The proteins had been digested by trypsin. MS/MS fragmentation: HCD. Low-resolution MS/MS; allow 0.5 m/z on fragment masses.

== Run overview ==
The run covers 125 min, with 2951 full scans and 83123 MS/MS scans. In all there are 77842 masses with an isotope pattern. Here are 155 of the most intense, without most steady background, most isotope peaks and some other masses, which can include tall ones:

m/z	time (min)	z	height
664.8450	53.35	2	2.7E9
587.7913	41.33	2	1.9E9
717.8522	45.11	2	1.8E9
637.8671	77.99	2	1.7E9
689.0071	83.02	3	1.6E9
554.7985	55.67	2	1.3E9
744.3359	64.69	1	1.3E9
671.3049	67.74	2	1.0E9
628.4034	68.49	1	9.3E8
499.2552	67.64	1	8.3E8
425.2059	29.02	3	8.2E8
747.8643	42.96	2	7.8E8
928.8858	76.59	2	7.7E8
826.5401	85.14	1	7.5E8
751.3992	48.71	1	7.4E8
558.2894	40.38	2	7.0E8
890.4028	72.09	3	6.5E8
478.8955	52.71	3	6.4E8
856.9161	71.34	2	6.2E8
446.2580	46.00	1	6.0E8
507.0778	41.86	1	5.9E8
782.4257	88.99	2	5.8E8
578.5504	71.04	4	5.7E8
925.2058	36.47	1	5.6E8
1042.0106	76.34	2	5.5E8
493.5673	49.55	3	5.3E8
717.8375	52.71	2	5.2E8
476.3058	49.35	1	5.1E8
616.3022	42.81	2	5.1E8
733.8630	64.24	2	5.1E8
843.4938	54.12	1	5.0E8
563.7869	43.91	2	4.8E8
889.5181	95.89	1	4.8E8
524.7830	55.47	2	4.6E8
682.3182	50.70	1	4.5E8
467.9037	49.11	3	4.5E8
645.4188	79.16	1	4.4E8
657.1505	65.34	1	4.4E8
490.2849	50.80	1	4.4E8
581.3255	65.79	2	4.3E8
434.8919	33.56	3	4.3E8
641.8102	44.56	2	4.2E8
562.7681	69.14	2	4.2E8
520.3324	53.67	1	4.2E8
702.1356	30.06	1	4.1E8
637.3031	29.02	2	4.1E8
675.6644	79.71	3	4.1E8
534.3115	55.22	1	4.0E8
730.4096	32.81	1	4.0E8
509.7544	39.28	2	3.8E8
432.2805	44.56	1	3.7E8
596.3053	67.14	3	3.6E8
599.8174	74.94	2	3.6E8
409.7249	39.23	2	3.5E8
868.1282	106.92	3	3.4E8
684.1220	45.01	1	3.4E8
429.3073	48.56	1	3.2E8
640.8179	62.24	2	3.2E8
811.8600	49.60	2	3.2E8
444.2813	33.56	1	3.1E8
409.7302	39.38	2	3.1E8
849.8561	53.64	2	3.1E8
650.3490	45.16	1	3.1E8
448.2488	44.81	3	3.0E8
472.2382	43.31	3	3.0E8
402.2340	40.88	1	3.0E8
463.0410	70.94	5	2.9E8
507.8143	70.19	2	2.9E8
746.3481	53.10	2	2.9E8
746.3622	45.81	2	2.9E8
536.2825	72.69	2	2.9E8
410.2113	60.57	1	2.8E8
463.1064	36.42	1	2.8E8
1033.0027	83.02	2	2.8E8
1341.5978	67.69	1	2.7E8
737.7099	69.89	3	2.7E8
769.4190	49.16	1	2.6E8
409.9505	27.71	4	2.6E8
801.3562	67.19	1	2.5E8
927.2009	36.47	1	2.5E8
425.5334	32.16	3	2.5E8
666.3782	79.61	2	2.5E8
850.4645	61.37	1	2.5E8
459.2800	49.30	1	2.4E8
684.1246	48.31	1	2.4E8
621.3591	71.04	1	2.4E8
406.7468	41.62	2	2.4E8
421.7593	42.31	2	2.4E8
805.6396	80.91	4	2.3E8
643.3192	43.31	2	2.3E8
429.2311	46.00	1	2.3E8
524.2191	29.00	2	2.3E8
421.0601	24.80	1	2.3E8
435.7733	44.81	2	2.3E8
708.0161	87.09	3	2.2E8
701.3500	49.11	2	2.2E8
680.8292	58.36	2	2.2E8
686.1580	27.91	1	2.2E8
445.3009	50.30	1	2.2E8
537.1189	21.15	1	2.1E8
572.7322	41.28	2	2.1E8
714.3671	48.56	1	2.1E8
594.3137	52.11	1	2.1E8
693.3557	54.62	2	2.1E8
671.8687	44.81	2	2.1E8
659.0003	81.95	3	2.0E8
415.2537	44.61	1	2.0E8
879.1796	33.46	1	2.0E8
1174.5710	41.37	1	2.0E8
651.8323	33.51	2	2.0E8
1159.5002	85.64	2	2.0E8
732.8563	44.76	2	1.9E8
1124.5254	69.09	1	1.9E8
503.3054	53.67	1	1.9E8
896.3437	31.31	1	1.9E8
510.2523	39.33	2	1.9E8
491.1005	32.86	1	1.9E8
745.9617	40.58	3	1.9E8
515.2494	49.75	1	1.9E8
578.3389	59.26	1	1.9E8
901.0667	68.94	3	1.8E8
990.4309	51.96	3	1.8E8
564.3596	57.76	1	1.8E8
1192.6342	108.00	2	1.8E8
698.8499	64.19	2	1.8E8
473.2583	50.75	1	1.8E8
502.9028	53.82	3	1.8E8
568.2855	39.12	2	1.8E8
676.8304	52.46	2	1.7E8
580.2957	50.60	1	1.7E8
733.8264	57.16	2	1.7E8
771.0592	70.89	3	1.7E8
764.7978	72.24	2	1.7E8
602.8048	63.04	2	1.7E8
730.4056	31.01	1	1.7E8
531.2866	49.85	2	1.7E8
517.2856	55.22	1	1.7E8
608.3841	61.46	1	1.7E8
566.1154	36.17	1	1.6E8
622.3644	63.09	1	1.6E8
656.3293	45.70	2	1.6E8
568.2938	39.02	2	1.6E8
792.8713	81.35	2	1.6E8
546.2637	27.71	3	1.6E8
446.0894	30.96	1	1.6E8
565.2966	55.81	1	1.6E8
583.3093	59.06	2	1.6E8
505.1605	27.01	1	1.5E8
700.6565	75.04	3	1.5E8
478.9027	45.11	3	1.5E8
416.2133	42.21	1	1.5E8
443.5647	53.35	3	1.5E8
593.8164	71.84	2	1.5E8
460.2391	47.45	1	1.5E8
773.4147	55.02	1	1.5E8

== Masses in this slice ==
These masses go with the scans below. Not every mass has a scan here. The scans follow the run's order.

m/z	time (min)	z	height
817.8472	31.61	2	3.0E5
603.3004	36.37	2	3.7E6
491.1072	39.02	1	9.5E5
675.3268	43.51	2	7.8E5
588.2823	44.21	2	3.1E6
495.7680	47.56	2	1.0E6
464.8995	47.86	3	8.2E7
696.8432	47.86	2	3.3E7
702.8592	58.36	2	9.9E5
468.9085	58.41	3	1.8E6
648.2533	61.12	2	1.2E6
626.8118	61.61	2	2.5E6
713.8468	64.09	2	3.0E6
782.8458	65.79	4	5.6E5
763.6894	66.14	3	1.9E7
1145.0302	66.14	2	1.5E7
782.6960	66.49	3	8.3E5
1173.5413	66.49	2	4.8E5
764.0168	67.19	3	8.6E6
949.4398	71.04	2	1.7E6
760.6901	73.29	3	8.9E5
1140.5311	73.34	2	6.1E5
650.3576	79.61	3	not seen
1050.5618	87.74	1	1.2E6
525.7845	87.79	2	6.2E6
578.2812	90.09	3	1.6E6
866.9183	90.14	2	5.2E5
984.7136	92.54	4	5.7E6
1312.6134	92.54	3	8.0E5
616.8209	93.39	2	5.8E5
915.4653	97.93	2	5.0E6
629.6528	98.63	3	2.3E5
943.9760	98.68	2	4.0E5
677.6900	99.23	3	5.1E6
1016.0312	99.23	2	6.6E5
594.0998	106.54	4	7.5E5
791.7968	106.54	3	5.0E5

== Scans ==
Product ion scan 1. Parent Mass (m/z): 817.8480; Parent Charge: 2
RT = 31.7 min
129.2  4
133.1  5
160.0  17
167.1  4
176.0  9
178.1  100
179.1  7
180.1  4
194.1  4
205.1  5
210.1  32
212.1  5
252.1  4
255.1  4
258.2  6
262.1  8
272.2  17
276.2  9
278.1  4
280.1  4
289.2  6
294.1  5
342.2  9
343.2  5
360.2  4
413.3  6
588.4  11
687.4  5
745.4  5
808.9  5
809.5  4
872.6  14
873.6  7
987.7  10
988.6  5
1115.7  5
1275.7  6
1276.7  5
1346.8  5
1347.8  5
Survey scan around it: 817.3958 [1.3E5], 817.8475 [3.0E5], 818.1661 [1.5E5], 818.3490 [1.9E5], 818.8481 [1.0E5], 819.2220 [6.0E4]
Call: QC(cam)AC(cam)QDGQVGC(cam)VPR
Certainty: 99%
Could also be: none
Interpreted peaks:
| m/z | ion |
|---|---|
| 588.4 | y5 |
| 687.4 | y6 |
| 872.6 | y8 |
| 987.7 | y9 |
| 1115.7 | y10 |
| 1275.7 | y11 |
| 1346.8 | y12 |
| 289.2 | b2 |
| 360.2 | b3 |
| 272.2 | b2-NH3 |
| 342.2 | b3-H2O |
| 745.4 | b6-H2O |
| 808.9 | precursor-H2O²⁺ |
| 873.6 | y8+i |
| 988.6 | y9+i |
| 1276.7 | y11+i |

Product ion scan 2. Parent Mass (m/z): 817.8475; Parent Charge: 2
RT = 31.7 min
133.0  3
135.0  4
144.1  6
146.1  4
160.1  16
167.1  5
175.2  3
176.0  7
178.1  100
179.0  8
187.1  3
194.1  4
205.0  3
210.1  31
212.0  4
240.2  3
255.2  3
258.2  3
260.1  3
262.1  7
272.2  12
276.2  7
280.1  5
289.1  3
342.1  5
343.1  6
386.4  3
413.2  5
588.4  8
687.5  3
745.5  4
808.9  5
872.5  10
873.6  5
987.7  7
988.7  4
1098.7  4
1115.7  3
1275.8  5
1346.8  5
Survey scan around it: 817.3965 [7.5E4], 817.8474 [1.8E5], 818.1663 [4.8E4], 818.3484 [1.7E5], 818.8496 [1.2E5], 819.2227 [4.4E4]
Same precursor as scan 1 and at about the same time. Recurring here: that scan's b2, y5, y6, y8, y9, y10 and y11.
Call: QC(cam)AC(cam)QDGQVGC(cam)VPR
Certainty: 99%
Could also be: none
Interpreted peaks:
| m/z | ion |
|---|---|
| 175.2 | y1 |
| 588.4 | y5 |
| 687.5 | y6 |
| 872.5 | y8 |
| 987.7 | y9 |
| 1115.7 | y10 |
| 1275.8 | y11 |
| 289.1 | b2 |
| 255.2 | y2-NH3 |
| 1098.7 | y10-NH3 |
| 342.1 | b3-H2O |
| 343.1 | b3-NH3 |
| 272.2 | b2-NH3 or y2 |
| 808.9 | precursor-H2O²⁺ |
| 873.6 | y8+i |
| 988.7 | y9+i |

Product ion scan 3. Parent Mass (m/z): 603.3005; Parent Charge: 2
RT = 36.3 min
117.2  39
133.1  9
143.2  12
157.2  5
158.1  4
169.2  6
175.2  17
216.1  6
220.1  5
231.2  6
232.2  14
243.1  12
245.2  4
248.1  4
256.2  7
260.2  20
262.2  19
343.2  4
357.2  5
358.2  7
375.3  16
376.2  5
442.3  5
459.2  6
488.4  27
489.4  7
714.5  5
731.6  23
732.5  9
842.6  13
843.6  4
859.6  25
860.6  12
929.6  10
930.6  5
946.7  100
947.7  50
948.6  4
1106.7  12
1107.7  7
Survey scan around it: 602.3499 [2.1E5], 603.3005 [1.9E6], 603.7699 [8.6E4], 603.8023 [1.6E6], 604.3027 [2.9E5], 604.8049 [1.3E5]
Call: VC(cam)SQQDILSR
Certainty: 99%
Could also be: none
Interpreted peaks:
| m/z | ion |
|---|---|
| 175.2 | y1 |
| 262.2 | y2 |
| 375.3 | y3 |
| 488.4 | y4 |
| 731.6 | y6 |
| 859.6 | y7 |
| 946.7 | y8 |
| 1106.7 | y9 |
| 260.2 | b2 |
| 157.2 | y1-H2O |
| 245.2 | y2-NH3 |
| 714.5 | y6-NH3 |
| 842.6 | y7-NH3 |
| 929.6 | y8-NH3 |
| 232.2 | a2 |
| 376.2 | y3+i |
| 489.4 | y4+i |
| 732.5 | y6+i |
| 843.6 | y7-NH3+i |
| 860.6 | y7+i |
| 930.6 | y8-NH3+i |
| 947.7 | y8+i |
| 1107.7 | y9+i |

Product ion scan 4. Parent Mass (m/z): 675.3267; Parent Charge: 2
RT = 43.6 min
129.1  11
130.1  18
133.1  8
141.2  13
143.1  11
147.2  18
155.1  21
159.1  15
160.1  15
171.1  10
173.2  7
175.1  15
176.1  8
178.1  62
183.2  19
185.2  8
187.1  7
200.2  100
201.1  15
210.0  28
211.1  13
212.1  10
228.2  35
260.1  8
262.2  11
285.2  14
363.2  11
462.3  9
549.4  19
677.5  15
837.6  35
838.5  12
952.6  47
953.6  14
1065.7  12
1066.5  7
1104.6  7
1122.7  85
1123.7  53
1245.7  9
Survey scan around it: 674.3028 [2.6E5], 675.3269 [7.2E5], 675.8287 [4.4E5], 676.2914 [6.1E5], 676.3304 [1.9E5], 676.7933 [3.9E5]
Call: NIGLDC(cam)QSVTSR
Certainty: 99%
Could also be: none
Interpreted peaks:
| m/z | ion |
|---|---|
| 175.1 | y1 |
| 262.2 | y2 |
| 363.2 | y3 |
| 462.3 | y4 |
| 549.4 | y5 |
| 677.5 | y6 |
| 837.6 | y7 |
| 952.6 | y8 |
| 1065.7 | y9 |
| 1122.7 | y10 |
| 228.2 | b2 |
| 285.2 | b3 |
| 1104.6 | y10-H2O |
| 200.2 | a2 |
| 838.5 | y7+i |
| 953.6 | y8+i |
| 1066.5 | y9+i |
| 1123.7 | y10+i |

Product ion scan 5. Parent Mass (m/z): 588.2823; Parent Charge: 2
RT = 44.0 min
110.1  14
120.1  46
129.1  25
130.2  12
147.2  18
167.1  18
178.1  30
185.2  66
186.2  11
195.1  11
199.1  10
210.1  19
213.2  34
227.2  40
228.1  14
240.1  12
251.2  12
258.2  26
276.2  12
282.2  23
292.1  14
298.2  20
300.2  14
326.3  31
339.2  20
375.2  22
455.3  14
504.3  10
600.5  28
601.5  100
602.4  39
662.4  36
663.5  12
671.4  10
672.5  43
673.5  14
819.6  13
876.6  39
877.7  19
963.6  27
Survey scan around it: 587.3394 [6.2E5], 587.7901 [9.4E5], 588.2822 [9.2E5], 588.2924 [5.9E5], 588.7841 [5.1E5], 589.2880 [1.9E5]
Call: DPSGFAPEVQ(deam)K
Certainty: 99%
Could also be: none
Interpreted peaks:
| m/z | ion |
|---|---|
| 147.2 | y1 |
| 276.2 | y2 |
| 375.2 | y3 |
| 601.5 | y5 |
| 672.5 | y6 |
| 819.6 | y7 |
| 876.6 | y8 |
| 963.6 | y9 |
| 213.2 | b2 |
| 300.2 | b3 |
| 129.1 | y1-H2O |
| 258.2 | y2-H2O |
| 282.2 | b3-H2O |
| 339.2 | b4-H2O |
| 185.2 | a2 |
| 504.3 | b5 or y4 |
| 120.1 | immonium F |
| 602.4 | y5+i |
| 673.5 | y6+i |
| 877.7 | y8+i |

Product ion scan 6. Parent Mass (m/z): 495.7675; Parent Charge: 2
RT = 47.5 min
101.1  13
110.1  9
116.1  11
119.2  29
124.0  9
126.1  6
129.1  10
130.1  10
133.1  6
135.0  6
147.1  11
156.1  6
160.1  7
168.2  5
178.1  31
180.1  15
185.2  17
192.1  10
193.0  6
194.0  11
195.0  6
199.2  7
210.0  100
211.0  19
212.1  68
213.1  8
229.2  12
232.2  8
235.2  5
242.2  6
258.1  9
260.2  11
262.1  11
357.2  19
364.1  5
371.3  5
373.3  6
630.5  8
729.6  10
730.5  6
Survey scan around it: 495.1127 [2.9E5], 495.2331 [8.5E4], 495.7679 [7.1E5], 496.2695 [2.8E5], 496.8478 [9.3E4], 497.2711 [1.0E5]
Call: TC(cam)VEQILK
Certainty: 80%
Could also be: something unlisted, probability 20%
Interpreted peaks:
| m/z | ion |
|---|---|
| 147.1 | y1 |
| 260.2 | y2 |
| 373.3 | y3 |
| 630.5 | y5 |
| 729.6 | y6 |
| 262.1 | b2 |
| 129.1 | y1-H2O |
| 242.2 | y2-H2O |
| 730.5 | y6+i |

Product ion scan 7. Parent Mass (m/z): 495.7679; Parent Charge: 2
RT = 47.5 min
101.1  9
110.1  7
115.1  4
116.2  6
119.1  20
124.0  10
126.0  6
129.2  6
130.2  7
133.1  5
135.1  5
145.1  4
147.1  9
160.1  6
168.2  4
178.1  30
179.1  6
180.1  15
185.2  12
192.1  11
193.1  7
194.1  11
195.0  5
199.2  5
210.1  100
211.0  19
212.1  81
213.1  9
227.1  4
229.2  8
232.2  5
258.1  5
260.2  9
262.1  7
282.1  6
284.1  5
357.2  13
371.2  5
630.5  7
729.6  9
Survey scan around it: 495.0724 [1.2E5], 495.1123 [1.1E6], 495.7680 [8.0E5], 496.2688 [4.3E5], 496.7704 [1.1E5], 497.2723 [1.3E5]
Call: TC(cam)VEQILK
Certainty: 50%
Could also be: something unlisted, probability 50%
Interpreted peaks:
| m/z | ion |
|---|---|
| 147.1 | y1 |
| 260.2 | y2 |
| 630.5 | y5 |
| 729.6 | y6 |
| 262.1 | b2 |
| 129.2 | y1-H2O |
| 130.2 | y1-NH3 |

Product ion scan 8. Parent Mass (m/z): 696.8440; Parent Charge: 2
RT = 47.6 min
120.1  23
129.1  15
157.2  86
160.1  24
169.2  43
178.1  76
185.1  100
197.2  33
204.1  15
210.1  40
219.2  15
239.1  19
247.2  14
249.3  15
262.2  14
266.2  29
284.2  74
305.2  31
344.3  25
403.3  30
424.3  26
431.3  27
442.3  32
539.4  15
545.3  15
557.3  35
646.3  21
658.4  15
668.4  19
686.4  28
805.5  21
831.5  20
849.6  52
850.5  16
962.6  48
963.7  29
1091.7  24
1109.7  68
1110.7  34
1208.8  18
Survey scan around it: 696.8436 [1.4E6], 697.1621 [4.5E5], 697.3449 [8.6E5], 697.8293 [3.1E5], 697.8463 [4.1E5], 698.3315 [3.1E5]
Call: SPVFLYEDHTGK
Certainty: 99%
Could also be: none
Interpreted peaks:
| m/z | ion |
|---|---|
| 204.1 | y2 |
| 305.2 | y3 |
| 442.3 | y4 |
| 557.3 | y5 |
| 686.4 | y6 |
| 849.6 | y7 |
| 962.6 | y8 |
| 1109.7 | y9 |
| 1208.8 | y10 |
| 185.1 | b2 |
| 284.2 | b3 |
| 431.3 | b4 |
| 129.1 | y1-H2O |
| 424.3 | y4-H2O |
| 539.4 | y5-H2O |
| 668.4 | y6-H2O |
| 831.5 | y7-H2O |
| 1091.7 | y9-H2O |
| 266.2 | b3-H2O |
| 157.2 | a2 |
| 403.3 | a4 |
| 120.1 | immonium F |
| 850.5 | y7+i |
| 963.7 | y8+i |
| 1110.7 | y9+i |

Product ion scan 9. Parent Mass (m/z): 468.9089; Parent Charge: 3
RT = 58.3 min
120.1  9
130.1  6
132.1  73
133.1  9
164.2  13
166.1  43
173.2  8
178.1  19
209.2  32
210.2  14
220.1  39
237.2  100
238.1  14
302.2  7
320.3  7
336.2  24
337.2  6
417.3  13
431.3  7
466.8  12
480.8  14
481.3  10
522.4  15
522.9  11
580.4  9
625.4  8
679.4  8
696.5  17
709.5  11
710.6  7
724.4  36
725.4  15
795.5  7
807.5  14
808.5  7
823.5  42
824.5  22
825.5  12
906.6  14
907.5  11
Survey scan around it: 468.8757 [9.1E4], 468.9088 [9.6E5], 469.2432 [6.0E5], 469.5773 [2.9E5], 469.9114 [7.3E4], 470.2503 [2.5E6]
Call: VHVEDENHISLL
Certainty: 99%
Could also be: none
Interpreted peaks:
| m/z | ion |
|---|---|
| 132.1 | y1 |
| 696.5 | y6 |
| 237.2 | b2 |
| 336.2 | b3 |
| 580.4 | b5 |
| 709.5 | b6 |
| 823.5 | b7 |
| 480.8 | b8²⁺ |
| 679.4 | y6-NH3 |
| 807.5 | y7-H2O |
| 209.2 | a2 |
| 824.5 | b7+i |

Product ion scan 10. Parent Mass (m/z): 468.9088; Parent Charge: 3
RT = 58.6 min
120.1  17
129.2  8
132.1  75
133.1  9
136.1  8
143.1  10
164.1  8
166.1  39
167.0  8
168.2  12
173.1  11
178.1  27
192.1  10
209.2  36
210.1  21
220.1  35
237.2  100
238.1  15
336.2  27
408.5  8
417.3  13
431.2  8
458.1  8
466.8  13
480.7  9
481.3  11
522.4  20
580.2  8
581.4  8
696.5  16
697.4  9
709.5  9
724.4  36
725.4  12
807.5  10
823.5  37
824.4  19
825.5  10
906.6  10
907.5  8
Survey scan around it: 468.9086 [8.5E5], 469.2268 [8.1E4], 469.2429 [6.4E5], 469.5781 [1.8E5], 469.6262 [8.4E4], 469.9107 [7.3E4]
Same precursor as scan 9 and at about the same time. The peaks in common include that scan's b2, b3, b5, b6, b7, b8²⁺, y1 and y6.
Call: VHVEDENHISLL
Certainty: 99%
Could also be: none
Interpreted peaks:
| m/z | ion |
|---|---|
| 132.1 | y1 |
| 696.5 | y6 |
| 237.2 | b2 |
| 336.2 | b3 |
| 580.2 | b5 |
| 709.5 | b6 |
| 823.5 | b7 |
| 480.7 | b8²⁺ |
| 807.5 | y7-H2O |
| 209.2 | a2 |
| 697.4 | y6+i |
| 824.4 | b7+i |

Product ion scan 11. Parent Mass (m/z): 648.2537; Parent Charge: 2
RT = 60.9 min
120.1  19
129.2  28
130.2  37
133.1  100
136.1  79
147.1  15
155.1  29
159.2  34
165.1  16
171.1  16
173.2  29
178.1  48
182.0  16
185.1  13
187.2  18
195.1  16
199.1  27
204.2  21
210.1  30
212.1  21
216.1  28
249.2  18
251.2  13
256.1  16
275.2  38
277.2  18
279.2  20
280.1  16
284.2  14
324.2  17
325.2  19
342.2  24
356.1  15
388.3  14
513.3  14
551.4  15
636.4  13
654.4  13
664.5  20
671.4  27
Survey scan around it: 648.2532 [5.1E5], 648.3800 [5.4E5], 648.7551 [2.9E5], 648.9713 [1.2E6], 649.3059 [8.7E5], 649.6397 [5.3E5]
Call: NPDGETGPWC(cam)Y
Certainty: 99%
Could also be: none
Interpreted peaks:
| m/z | ion |
|---|---|
| 182.0 | y1 |
| 342.2 | y2 |
| 212.1 | b2 |
| 513.3 | b5 |
| 671.4 | b7 |
| 324.2 | y2-H2O |
| 195.1 | b2-NH3 |
| 654.4 | b7-NH3 |
| 136.1 | immonium Y |
| 159.2 | immonium W |

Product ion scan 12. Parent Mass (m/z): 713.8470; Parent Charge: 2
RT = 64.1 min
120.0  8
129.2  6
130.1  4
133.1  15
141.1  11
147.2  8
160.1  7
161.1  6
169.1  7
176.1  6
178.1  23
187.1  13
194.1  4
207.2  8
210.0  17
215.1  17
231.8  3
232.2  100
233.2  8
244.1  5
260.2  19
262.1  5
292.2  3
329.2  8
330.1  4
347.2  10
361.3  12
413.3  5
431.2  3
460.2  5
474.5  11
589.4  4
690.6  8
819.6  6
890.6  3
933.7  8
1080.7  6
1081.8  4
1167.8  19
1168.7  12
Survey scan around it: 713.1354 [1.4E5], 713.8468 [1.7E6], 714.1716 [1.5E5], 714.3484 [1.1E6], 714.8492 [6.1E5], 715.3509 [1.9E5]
Call: C(cam)VSFNETDLTIK
Certainty: 99%
Could also be: none
Interpreted peaks:
| m/z | ion |
|---|---|
| 147.2 | y1 |
| 361.3 | y3 |
| 474.5 | y4 |
| 589.4 | y5 |
| 690.6 | y6 |
| 819.6 | y7 |
| 933.7 | y8 |
| 1080.7 | y9 |
| 347.2 | b3 |
| 129.2 | y1-H2O |
| 329.2 | b3-H2O |
| 133.1 | a1 |
| 232.2 | a2 |
| 260.2 | b2 or y2 |
| 1167.8 | y10 or b10 |
| 120.0 | immonium F |
| 1081.8 | y9+i |

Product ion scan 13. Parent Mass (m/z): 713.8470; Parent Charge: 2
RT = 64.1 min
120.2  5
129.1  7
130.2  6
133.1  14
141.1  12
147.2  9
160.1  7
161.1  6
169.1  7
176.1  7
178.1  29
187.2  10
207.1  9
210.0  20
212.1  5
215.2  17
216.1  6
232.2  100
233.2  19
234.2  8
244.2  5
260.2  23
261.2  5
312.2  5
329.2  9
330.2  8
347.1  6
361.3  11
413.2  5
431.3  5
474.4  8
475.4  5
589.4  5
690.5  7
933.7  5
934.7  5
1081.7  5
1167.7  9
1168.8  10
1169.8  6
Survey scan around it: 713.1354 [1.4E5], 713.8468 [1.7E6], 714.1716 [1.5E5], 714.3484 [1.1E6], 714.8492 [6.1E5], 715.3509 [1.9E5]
The same precursor as scan 12 and at about the same time. The peaks in common include scan 12's b3, y1, y3, y4, y5, y6 and y8.
Call: C(cam)VSFNETDLTIK
Certainty: 99%
Could also be: none
Interpreted peaks:
| m/z | ion |
|---|---|
| 147.2 | y1 |
| 361.3 | y3 |
| 474.4 | y4 |
| 589.4 | y5 |
| 690.5 | y6 |
| 933.7 | y8 |
| 1167.7 | y10 |
| 347.1 | b3 |
| 129.1 | y1-H2O |
| 329.2 | b3-H2O |
| 133.1 | a1 |
| 232.2 | a2 |
| 260.2 | b2 or y2 |
| 120.2 | immonium F |

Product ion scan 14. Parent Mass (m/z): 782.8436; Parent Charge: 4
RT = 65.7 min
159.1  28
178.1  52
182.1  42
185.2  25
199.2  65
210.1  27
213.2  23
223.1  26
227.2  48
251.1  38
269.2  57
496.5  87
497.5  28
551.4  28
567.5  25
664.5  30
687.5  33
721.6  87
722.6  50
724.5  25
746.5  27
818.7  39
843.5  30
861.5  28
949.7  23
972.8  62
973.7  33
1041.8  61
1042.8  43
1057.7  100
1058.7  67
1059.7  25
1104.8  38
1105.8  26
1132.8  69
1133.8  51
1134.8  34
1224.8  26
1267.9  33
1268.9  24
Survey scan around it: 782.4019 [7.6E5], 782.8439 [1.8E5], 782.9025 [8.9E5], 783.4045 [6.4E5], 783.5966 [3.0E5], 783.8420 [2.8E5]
Call: no reliable match

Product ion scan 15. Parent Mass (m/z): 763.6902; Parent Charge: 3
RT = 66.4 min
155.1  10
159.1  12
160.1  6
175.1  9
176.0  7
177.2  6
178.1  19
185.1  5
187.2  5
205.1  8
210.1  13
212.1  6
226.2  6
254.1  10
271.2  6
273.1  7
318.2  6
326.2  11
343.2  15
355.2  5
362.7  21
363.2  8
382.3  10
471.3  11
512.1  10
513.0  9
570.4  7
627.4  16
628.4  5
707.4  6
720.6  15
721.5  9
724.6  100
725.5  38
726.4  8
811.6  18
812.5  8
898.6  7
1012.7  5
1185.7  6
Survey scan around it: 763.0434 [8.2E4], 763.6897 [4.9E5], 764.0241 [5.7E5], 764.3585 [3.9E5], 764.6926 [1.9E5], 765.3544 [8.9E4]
Call: IGFEWNEDGAGTNSSPGVQPAR
Certainty: 99%
Could also be: none
Interpreted peaks:
| m/z | ion |
|---|---|
| 175.1 | y1 |
| 343.2 | y3 |
| 471.3 | y4 |
| 570.4 | y5 |
| 627.4 | y6 |
| 724.6 | y7 |
| 362.7 | y7²⁺ |
| 811.6 | y8 |
| 898.6 | y9 |
| 1012.7 | y10 |
| 318.2 | b3 |
| 326.2 | y3-NH3 |
| 159.1 | immonium W |
| 628.4 | y6+i |
| 725.5 | y7+i |
| 812.5 | y8+i |

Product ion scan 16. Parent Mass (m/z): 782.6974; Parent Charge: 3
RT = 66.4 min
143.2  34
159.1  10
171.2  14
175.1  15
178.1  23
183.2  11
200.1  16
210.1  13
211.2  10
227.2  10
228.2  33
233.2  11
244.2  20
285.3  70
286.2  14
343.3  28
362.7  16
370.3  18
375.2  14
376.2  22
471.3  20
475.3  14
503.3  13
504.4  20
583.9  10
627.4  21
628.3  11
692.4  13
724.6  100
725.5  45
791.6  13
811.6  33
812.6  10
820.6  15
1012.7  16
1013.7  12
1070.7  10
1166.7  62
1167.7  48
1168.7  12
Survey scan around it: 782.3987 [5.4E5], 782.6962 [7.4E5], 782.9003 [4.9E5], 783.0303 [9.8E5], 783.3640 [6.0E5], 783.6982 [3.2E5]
Compared with scan 15, this peptide measures about 57.02 Da heavier. The peaks in common include that scan's y1, y3, y4, y6, y7, y7²⁺, y8 and y10. Shifted by that mass: scan 15's b3 to 375.2.
Call: (cam)-IGFEWNEDGAGTNSSPGVQPAR
Certainty: 85%
Could also be: something unlisted, probability 15%
Interpreted peaks:
| m/z | ion |
|---|---|
| 175.1 | y1 |
| 343.3 | y3 |
| 471.3 | y4 |
| 627.4 | y6 |
| 724.6 | y7 |
| 362.7 | y7²⁺ |
| 811.6 | y8 |
| 1012.7 | y10 |
| 171.2 | b1 |
| 228.2 | b2 |
| 375.2 | b3 |
| 504.4 | b4 |
| 210.1 | b2-H2O |
| 143.2 | a1 |
| 159.1 | immonium W |
| 628.3 | y6+i |
| 725.5 | y7+i |
| 812.6 | y8+i |
| 1013.7 | y10+i |

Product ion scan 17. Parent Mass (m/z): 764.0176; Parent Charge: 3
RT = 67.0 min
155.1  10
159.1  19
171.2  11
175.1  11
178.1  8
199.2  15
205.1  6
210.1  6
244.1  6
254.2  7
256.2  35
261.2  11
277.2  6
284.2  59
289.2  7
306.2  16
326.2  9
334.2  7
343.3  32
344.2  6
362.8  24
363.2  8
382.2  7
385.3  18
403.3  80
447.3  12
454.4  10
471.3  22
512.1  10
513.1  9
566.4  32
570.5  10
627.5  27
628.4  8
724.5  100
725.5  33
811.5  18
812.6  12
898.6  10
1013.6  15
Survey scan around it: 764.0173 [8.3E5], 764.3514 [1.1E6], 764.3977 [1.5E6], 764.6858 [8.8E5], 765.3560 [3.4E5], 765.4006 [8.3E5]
Relative to scan 15, this peptide measures about 0.98 Da heavier. Shared peaks include that scan's y3, y4, y5, y6, y7, y7²⁺, y8 and y9.
Call: IGFEWNEDGAGTN(deam)SSPGVQPAR
Certainty: 80%
Could also be: IGFEWN(deam)EDGAGTNSSPGVQPAR, probability 15%
The site of the modification is ambiguous.
Interpreted peaks, assuming the first:
| m/z | ion |
|---|---|
| 175.1 | y1 |
| 343.3 | y3 |
| 471.3 | y4 |
| 570.5 | y5 |
| 627.5 | y6 |
| 724.5 | y7 |
| 362.8 | y7²⁺ |
| 811.5 | y8 |
| 898.6 | y9 |
| 1013.6 | y10 |
| 171.2 | b2 |
| 447.3 | b4 |
| 326.2 | y3-NH3 |
| 454.4 | y4-NH3 |
| 159.1 | immonium W |
| 628.4 | y6+i |
| 725.5 | y7+i |
| 812.6 | y8+i |

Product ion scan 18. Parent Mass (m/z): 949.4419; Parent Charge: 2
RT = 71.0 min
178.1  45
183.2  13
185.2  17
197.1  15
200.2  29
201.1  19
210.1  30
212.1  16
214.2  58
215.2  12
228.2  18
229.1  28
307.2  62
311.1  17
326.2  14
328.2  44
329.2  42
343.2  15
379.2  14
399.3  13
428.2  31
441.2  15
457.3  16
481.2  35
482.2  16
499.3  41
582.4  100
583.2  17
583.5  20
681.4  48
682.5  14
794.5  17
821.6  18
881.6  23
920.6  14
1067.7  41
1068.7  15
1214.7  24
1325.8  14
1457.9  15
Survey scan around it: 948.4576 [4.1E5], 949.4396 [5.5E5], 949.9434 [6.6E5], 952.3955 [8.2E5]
Call: VNNLDQFGESVVTM(cam)C(cam)K
Certainty: 65%
Could also be: something unlisted, probability 35%
Interpreted peaks:
| m/z | ion |
|---|---|
| 307.2 | y2 |
| 794.5 | y6 |
| 881.6 | y7 |
| 1067.7 | y9 |
| 1214.7 | y10 |
| 1457.9 | y12 |
| 214.2 | b2 |
| 328.2 | b3 |
| 441.2 | b4 |
| 1325.8 | y11-NH3 |
| 197.1 | b2-NH3 |
| 311.1 | b3-NH3 |
| 1068.7 | y9+i |

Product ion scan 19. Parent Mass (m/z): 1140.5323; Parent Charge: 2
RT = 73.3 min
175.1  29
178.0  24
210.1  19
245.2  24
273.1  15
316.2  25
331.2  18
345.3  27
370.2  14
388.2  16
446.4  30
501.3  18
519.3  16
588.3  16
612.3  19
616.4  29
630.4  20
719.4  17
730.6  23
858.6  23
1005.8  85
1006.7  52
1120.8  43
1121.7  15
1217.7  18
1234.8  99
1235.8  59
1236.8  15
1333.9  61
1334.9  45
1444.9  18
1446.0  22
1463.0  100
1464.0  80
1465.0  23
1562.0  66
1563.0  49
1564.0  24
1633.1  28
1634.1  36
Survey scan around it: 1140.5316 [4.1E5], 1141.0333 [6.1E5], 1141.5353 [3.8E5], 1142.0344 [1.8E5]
Call: MGSGADEAVEVNDFQNGITGIR
Certainty: 99%
Could also be: none
Interpreted peaks:
| m/z | ion |
|---|---|
| 175.1 | y1 |
| 345.3 | y3 |
| 446.4 | y4 |
| 616.4 | y6 |
| 730.6 | y7 |
| 858.6 | y8 |
| 1005.8 | y9 |
| 1120.8 | y10 |
| 1234.8 | y11 |
| 1333.9 | y12 |
| 1463.0 | y13 |
| 1562.0 | y14 |
| 1633.1 | y15 |
| 519.3 | b6 |
| 719.4 | b8 |
| 1217.7 | y11-NH3 |
| 1444.9 | y13-H2O |
| 1446.0 | y13-NH3 |
| 501.3 | b6-H2O |
| 630.4 | b7-H2O |
| 1006.7 | y9+i |
| 1121.7 | y10+i |
| 1235.8 | y11+i |
| 1334.9 | y12+i |
| 1464.0 | y13+i |
| 1563.0 | y14+i |

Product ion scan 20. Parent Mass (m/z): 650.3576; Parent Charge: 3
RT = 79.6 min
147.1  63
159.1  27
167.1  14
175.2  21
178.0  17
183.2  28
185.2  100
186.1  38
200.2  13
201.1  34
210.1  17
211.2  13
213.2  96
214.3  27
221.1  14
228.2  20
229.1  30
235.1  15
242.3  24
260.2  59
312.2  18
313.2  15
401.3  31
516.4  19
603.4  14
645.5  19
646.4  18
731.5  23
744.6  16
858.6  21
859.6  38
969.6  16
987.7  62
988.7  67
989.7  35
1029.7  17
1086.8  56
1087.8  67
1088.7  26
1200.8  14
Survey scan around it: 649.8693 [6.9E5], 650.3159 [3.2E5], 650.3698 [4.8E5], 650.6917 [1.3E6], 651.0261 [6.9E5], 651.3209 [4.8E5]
Call: KVLDTFSEGLKQLDDLK
Certainty: 90%
Could also be: none
Interpreted peaks:
| m/z | ion |
|---|---|
| 147.1 | y1 |
| 260.2 | y2 |
| 603.4 | y5 |
| 731.5 | y6 |
| 859.6 | y7 |
| 1029.7 | y9 |
| 228.2 | b2 |
| 242.3 | y2-H2O |
| 210.1 | b2-H2O |
| 200.2 | a2 |

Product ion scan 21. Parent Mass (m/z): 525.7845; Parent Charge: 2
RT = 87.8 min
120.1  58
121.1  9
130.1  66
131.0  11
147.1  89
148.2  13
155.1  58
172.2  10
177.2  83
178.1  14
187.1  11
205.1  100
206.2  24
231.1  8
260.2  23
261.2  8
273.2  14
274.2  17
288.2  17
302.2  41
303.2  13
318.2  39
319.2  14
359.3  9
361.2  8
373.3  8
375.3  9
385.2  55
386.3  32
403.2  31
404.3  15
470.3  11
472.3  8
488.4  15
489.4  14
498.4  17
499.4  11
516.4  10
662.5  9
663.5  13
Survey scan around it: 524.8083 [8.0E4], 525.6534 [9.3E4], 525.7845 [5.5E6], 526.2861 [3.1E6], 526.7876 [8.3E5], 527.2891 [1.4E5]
Call: GFLAPGFTLQ
Certainty: 99%
Could also be: none
Interpreted peaks:
| m/z | ion |
|---|---|
| 147.1 | y1 |
| 260.2 | y2 |
| 361.2 | y3 |
| 662.5 | y6 |
| 205.1 | b2 |
| 318.2 | b3 |
| 187.1 | b2-H2O |
| 177.2 | a2 |
| 120.1 | immonium F |

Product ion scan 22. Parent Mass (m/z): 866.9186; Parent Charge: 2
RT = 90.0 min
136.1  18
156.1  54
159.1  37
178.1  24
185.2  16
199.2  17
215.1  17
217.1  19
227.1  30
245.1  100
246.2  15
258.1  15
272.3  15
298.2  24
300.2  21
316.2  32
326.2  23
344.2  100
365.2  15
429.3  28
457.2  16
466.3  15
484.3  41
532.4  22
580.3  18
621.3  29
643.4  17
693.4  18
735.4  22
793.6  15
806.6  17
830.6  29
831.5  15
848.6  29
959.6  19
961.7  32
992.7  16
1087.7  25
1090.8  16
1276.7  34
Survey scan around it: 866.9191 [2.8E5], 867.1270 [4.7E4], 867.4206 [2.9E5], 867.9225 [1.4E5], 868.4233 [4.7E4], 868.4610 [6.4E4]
Call: EDVIWELLNHAQEH
Certainty: 99%
Could also be: none
Interpreted peaks:
| m/z | ion |
|---|---|
| 156.1 | y1 |
| 484.3 | y4 |
| 621.3 | y5 |
| 735.4 | y6 |
| 848.6 | y7 |
| 961.7 | y8 |
| 1090.8 | y9 |
| 1276.7 | y10 |
| 245.1 | b2 |
| 344.2 | b3 |
| 457.2 | b4 |
| 643.4 | b5 |
| 466.3 | y4-H2O |
| 793.6 | y13-H2O²⁺ |
| 227.1 | b2-H2O |
| 326.2 | b3-H2O |
| 217.1 | a2 |
| 316.2 | a3 |
| 429.3 | a4 |
| 159.1 | immonium W |

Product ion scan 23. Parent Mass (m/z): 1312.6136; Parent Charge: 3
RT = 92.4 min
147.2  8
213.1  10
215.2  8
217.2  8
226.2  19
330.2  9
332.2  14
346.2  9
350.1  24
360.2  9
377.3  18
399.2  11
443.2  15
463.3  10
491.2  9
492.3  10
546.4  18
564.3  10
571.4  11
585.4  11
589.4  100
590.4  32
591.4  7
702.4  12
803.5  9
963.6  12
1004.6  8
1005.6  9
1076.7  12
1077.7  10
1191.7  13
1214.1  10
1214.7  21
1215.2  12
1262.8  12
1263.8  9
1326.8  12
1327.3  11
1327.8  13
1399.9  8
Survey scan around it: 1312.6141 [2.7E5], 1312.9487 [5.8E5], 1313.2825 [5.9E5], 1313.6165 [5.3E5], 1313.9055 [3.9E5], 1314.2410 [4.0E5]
Call: FSDLTLDETYVPKPFDGESFTFHADIC(cam)TLPDTEK
Certainty: 99%
Could also be: none
Interpreted peaks:
| m/z | ion |
|---|---|
| 147.2 | y1 |
| 377.3 | y3 |
| 492.3 | y4 |
| 589.4 | y5 |
| 702.4 | y6 |
| 803.5 | y7 |
| 1076.7 | y9 |
| 1191.7 | y10 |
| 1262.8 | y11 |
| 1399.9 | y12 |
| 1214.1 | y21²⁺ |
| 1326.8 | y23²⁺ |
| 350.1 | b3 |
| 463.3 | b4 |
| 564.3 | b5 |
| 360.2 | y3-NH3 |
| 571.4 | y5-H2O |
| 217.2 | b2-H2O |
| 332.2 | b3-H2O |
| 546.4 | b5-H2O |
| 1004.6 | b9-H2O |
| 963.6 | y8 or b17²⁺ |
| 590.4 | y5+i |
| 1077.7 | y9+i |
| 1263.8 | y11+i |

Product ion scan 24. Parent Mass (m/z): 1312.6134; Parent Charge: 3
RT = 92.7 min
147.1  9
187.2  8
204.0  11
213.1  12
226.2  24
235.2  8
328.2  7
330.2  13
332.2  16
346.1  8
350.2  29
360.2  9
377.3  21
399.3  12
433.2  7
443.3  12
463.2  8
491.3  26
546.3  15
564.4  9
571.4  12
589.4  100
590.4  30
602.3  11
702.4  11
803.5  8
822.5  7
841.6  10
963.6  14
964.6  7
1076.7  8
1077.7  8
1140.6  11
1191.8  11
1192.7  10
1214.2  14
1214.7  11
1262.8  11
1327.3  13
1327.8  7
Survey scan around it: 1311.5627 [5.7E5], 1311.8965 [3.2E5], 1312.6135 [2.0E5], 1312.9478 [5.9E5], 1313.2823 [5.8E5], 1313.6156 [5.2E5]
The same precursor as scan 23 and at about the same time. Recurring here: scan 23's y3, y5, y6, y7, y9, y10, y11 and y21²⁺.
Call: FSDLTLDETYVPKPFDGESFTFHADIC(cam)TLPDTEK
Certainty: 90%
Could also be: none
Interpreted peaks:
| m/z | ion |
|---|---|
| 147.1 | y1 |
| 377.3 | y3 |
| 589.4 | y5 |
| 702.4 | y6 |
| 803.5 | y7 |
| 963.6 | y8 |
| 1076.7 | y9 |
| 1191.8 | y10 |
| 1262.8 | y11 |
| 1214.2 | y21²⁺ |
| 235.2 | b2 |
| 350.2 | b3 |
| 463.2 | b4 |
| 564.4 | b5 |
| 571.4 | y5-H2O |
| 332.2 | b3-H2O |
| 546.3 | b5-H2O |
| 590.4 | y5+i |
| 964.6 | y8+i |
| 1192.7 | y10+i |

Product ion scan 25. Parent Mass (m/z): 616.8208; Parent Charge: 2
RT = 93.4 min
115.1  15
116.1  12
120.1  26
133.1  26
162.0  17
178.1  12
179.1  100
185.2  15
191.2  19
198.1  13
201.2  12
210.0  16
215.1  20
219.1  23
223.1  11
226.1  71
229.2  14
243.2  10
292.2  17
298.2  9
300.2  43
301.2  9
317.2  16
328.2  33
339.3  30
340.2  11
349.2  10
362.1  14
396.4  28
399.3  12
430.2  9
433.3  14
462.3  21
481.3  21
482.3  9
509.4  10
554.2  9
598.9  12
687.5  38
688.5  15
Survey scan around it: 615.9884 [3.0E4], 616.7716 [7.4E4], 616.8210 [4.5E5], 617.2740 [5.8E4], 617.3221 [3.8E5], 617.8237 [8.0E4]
Call: VDIAFPQLGLC(cam)
Certainty: 99%
Could also be: none
Interpreted peaks:
| m/z | ion |
|---|---|
| 179.1 | y1 |
| 292.2 | y2 |
| 349.2 | y3 |
| 462.3 | y4 |
| 687.5 | y6 |
| 215.1 | b2 |
| 328.2 | b3 |
| 399.3 | b4 |
| 300.2 | a3 |
| 120.1 | immonium F |
| 688.5 | y6+i |

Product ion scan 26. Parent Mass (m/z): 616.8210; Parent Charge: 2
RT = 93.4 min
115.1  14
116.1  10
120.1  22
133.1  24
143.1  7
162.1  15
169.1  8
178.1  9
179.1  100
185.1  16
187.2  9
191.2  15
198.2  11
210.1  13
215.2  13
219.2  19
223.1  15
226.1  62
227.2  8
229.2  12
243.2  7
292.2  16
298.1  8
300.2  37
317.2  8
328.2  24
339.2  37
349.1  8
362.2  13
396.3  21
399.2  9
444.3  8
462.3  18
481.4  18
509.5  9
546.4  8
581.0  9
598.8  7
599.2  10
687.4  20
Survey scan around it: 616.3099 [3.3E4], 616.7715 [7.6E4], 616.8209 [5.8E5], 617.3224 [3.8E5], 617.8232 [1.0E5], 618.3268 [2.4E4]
Same precursor as scan 25 and at about the same time. Shared peaks include that scan's b2, b3, b4, y1, y2, y3, y4 and y6.
Call: VDIAFPQLGLC(cam)
Certainty: 99%
Could also be: none
Interpreted peaks:
| m/z | ion |
|---|---|
| 179.1 | y1 |
| 292.2 | y2 |
| 349.1 | y3 |
| 462.3 | y4 |
| 687.4 | y6 |
| 215.2 | b2 |
| 328.2 | b3 |
| 399.2 | b4 |
| 546.4 | b5 |
| 444.3 | y4-H2O |
| 187.2 | a2 |
| 300.2 | a3 |
| 120.1 | immonium F |

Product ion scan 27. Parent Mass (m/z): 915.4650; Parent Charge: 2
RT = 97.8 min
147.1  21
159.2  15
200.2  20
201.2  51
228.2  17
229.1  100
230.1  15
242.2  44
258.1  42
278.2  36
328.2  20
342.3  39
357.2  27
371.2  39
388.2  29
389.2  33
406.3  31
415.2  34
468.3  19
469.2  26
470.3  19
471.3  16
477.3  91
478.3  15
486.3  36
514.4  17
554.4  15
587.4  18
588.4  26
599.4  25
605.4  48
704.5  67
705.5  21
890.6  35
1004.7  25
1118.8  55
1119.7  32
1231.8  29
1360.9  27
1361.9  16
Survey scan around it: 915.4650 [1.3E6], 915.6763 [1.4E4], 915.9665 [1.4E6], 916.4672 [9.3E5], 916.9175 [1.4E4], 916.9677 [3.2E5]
Call: IDLQEINNWVQAQMK
Certainty: 80%
Could also be: LDLQEINNWVQAQMK, probability 15%
Mass alone cannot separate the I and L versions.
Interpreted peaks, assuming the first:
| m/z | ion |
|---|---|
| 147.1 | y1 |
| 278.2 | y2 |
| 406.3 | y3 |
| 477.3 | y4 |
| 605.4 | y5 |
| 704.5 | y6 |
| 890.6 | y7 |
| 1004.7 | y8 |
| 1118.8 | y9 |
| 1231.8 | y10 |
| 1360.9 | y11 |
| 229.1 | b2 |
| 342.3 | b3 |
| 599.4 | b5 |
| 388.2 | y3-H2O |
| 587.4 | y5-H2O |
| 588.4 | y5-NH3 |
| 201.2 | a2 |
| 159.2 | immonium W |
| 478.3 | y4+i |
| 705.5 | y6+i |
| 1119.7 | y9+i |
| 1361.9 | y11+i |

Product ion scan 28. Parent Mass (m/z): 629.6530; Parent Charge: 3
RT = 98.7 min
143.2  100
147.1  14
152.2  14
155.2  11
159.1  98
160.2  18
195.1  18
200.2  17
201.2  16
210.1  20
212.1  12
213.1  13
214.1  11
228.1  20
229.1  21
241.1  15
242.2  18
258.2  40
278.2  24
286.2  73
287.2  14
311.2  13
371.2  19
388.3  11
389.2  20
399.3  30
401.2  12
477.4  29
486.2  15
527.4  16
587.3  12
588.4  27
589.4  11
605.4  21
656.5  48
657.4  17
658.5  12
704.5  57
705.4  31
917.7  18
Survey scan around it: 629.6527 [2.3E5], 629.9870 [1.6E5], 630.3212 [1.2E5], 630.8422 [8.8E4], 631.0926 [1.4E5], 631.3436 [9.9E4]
Call: (cam)-LDLQEINNWVQAQMK
Certainty: 70%
Could also be: something unlisted, probability 30%
Interpreted peaks:
| m/z | ion |
|---|---|
| 147.1 | y1 |
| 278.2 | y2 |
| 477.4 | y4 |
| 605.4 | y5 |
| 704.5 | y6 |
| 286.2 | b2 |
| 399.3 | b3 |
| 527.4 | b4 |
| 656.5 | b5 |
| 388.3 | y3-H2O |
| 389.2 | y3-NH3 |
| 587.3 | y5-H2O |
| 588.4 | y5-NH3 |
| 143.2 | a1 |
| 258.2 | a2 |
| 371.2 | a3 |
| 159.1 | immonium W |
| 589.4 | y5-NH3+i |
| 657.4 | b5+i |
| 705.4 | y6+i |

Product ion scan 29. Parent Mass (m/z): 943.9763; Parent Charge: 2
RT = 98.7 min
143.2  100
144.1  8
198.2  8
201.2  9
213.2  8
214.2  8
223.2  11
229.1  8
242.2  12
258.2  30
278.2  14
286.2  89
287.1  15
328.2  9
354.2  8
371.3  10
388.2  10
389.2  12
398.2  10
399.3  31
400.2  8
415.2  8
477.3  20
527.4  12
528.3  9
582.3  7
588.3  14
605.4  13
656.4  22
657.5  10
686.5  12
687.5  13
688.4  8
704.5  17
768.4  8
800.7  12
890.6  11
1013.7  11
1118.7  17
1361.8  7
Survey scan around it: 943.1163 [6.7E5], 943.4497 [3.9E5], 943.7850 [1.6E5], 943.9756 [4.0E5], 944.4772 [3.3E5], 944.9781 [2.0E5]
Call: (cam)-LDLQEINNWVQAQMK
Certainty: 35%
Could also be: (cam)-IDLQEINNWVQAQMK, probability 35%; something unlisted, probability 30%
Mass alone cannot separate the I and L versions.
Interpreted peaks, assuming the first:
| m/z | ion |
|---|---|
| 278.2 | y2 |
| 477.3 | y4 |
| 605.4 | y5 |
| 704.5 | y6 |
| 890.6 | y7 |
| 1118.7 | y9 |
| 286.2 | b2 |
| 399.3 | b3 |
| 527.4 | b4 |
| 656.4 | b5 |
| 388.2 | y3-H2O |
| 389.2 | y3-NH3 |
| 588.3 | y5-NH3 |
| 686.5 | y6-H2O |
| 687.5 | y6-NH3 |
| 143.2 | a1 |
| 258.2 | a2 |
| 371.3 | a3 |
| 400.2 | b3+i |
| 657.5 | b5+i |

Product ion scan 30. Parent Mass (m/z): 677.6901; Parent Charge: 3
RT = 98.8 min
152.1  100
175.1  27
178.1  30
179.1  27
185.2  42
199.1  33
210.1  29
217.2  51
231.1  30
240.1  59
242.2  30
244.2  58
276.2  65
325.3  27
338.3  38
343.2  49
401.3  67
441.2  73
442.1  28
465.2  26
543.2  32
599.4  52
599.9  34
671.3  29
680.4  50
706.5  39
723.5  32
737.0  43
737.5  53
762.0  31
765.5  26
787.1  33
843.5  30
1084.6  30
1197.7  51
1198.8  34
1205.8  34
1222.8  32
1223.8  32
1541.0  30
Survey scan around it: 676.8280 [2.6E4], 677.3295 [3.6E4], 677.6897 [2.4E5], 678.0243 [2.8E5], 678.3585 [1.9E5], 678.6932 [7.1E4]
Call: KFPSGTFEQISHLVNEVV
Certainty: 90%
Could also be: none
Interpreted peaks:
| m/z | ion |
|---|---|
| 217.2 | y2 |
| 276.2 | b2 |
| 765.5 | b7 |
| 1222.8 | b11 |
| 680.4 | b12²⁺ |
| 737.0 | b13²⁺ |
| 843.5 | b15²⁺ |
| 199.1 | y2-H2O |
| 178.1 | b3-H2O²⁺ |
| 671.3 | b12-H2O²⁺ |

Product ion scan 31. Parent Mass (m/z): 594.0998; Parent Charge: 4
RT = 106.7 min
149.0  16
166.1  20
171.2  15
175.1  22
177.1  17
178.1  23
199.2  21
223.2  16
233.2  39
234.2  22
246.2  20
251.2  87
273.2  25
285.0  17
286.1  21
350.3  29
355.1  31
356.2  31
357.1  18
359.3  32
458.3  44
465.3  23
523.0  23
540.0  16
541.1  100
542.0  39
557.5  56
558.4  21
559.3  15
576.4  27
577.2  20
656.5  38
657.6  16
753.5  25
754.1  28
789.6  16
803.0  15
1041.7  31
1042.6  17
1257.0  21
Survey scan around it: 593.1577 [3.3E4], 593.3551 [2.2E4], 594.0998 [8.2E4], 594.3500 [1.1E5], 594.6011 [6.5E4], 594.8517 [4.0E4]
Call: LHVDPENFRLLGNVLVVVLAR
Certainty: 99%
Could also be: none
Interpreted peaks:
| m/z | ion |
|---|---|
| 175.1 | y1 |
| 246.2 | y2 |
| 359.3 | y3 |
| 458.3 | y4 |
| 557.5 | y5 |
| 656.5 | y6 |
| 251.2 | b2 |
| 350.3 | b3 |
| 465.3 | b4 |
| 753.5 | b13²⁺ |
| 803.0 | b14²⁺ |
| 223.2 | a2 |
| 233.2 | b4²⁺ or b2-H2O |
| 558.4 | y5+i |
| 657.6 | y6+i |

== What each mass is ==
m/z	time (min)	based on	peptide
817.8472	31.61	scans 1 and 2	QC(cam)AC(cam)QDGQVGC(cam)VPR
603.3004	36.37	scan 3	VC(cam)SQQDILSR
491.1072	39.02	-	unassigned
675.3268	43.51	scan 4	NIGLDC(cam)QSVTSR
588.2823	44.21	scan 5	DPSGFAPEVQ(deam)K
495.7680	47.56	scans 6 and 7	TC(cam)VEQILK (uncertain)
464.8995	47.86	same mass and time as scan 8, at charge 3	SPVFLYEDHTGK
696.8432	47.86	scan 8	SPVFLYEDHTGK
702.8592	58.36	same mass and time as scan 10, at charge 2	VHVEDENHISLL
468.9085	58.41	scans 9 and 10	VHVEDENHISLL
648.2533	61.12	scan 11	NPDGETGPWC(cam)Y
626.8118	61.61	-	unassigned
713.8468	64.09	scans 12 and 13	C(cam)VSFNETDLTIK
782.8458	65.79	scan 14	unassigned
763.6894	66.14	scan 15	IGFEWNEDGAGTNSSPGVQPAR
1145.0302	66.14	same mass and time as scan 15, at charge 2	IGFEWNEDGAGTNSSPGVQPAR
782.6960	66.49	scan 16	(cam)-IGFEWNEDGAGTNSSPGVQPAR
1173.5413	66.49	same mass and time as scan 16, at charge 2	(cam)-IGFEWNEDGAGTNSSPGVQPAR
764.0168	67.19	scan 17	IGFEWNEDGAGTN(deam)SSPGVQPAR (site uncertain)
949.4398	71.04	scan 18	VNNLDQFGESVVTM(cam)C(cam)K (uncertain)
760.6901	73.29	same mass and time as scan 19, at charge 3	MGSGADEAVEVNDFQNGITGIR
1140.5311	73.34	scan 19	MGSGADEAVEVNDFQNGITGIR
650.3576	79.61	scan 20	KVLDTFSEGLKQLDDLK
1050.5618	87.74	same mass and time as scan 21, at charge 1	GFLAPGFTLQ
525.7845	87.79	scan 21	GFLAPGFTLQ
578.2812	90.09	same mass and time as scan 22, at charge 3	EDVIWELLNHAQEH
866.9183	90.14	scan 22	EDVIWELLNHAQEH
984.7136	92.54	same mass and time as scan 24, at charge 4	FSDLTLDETYVPKPFDGESFTFHADIC(cam)TLPDTEK
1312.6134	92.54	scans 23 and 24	FSDLTLDETYVPKPFDGESFTFHADIC(cam)TLPDTEK
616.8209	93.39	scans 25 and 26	VDIAFPQLGLC(cam)
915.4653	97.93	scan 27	IDLQEINNWVQAQMK (I or L uncertain)
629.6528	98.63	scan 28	(cam)-LDLQEINNWVQAQMK (uncertain)
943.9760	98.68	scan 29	(cam)-LDLQEINNWVQAQMK (only a guess)
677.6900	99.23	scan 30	KFPSGTFEQISHLVNEVV
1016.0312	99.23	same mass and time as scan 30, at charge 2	KFPSGTFEQISHLVNEVV
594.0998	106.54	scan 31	LHVDPENFRLLGNVLVVVLAR
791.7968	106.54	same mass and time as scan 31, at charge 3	LHVDPENFRLLGNVLVVVLAR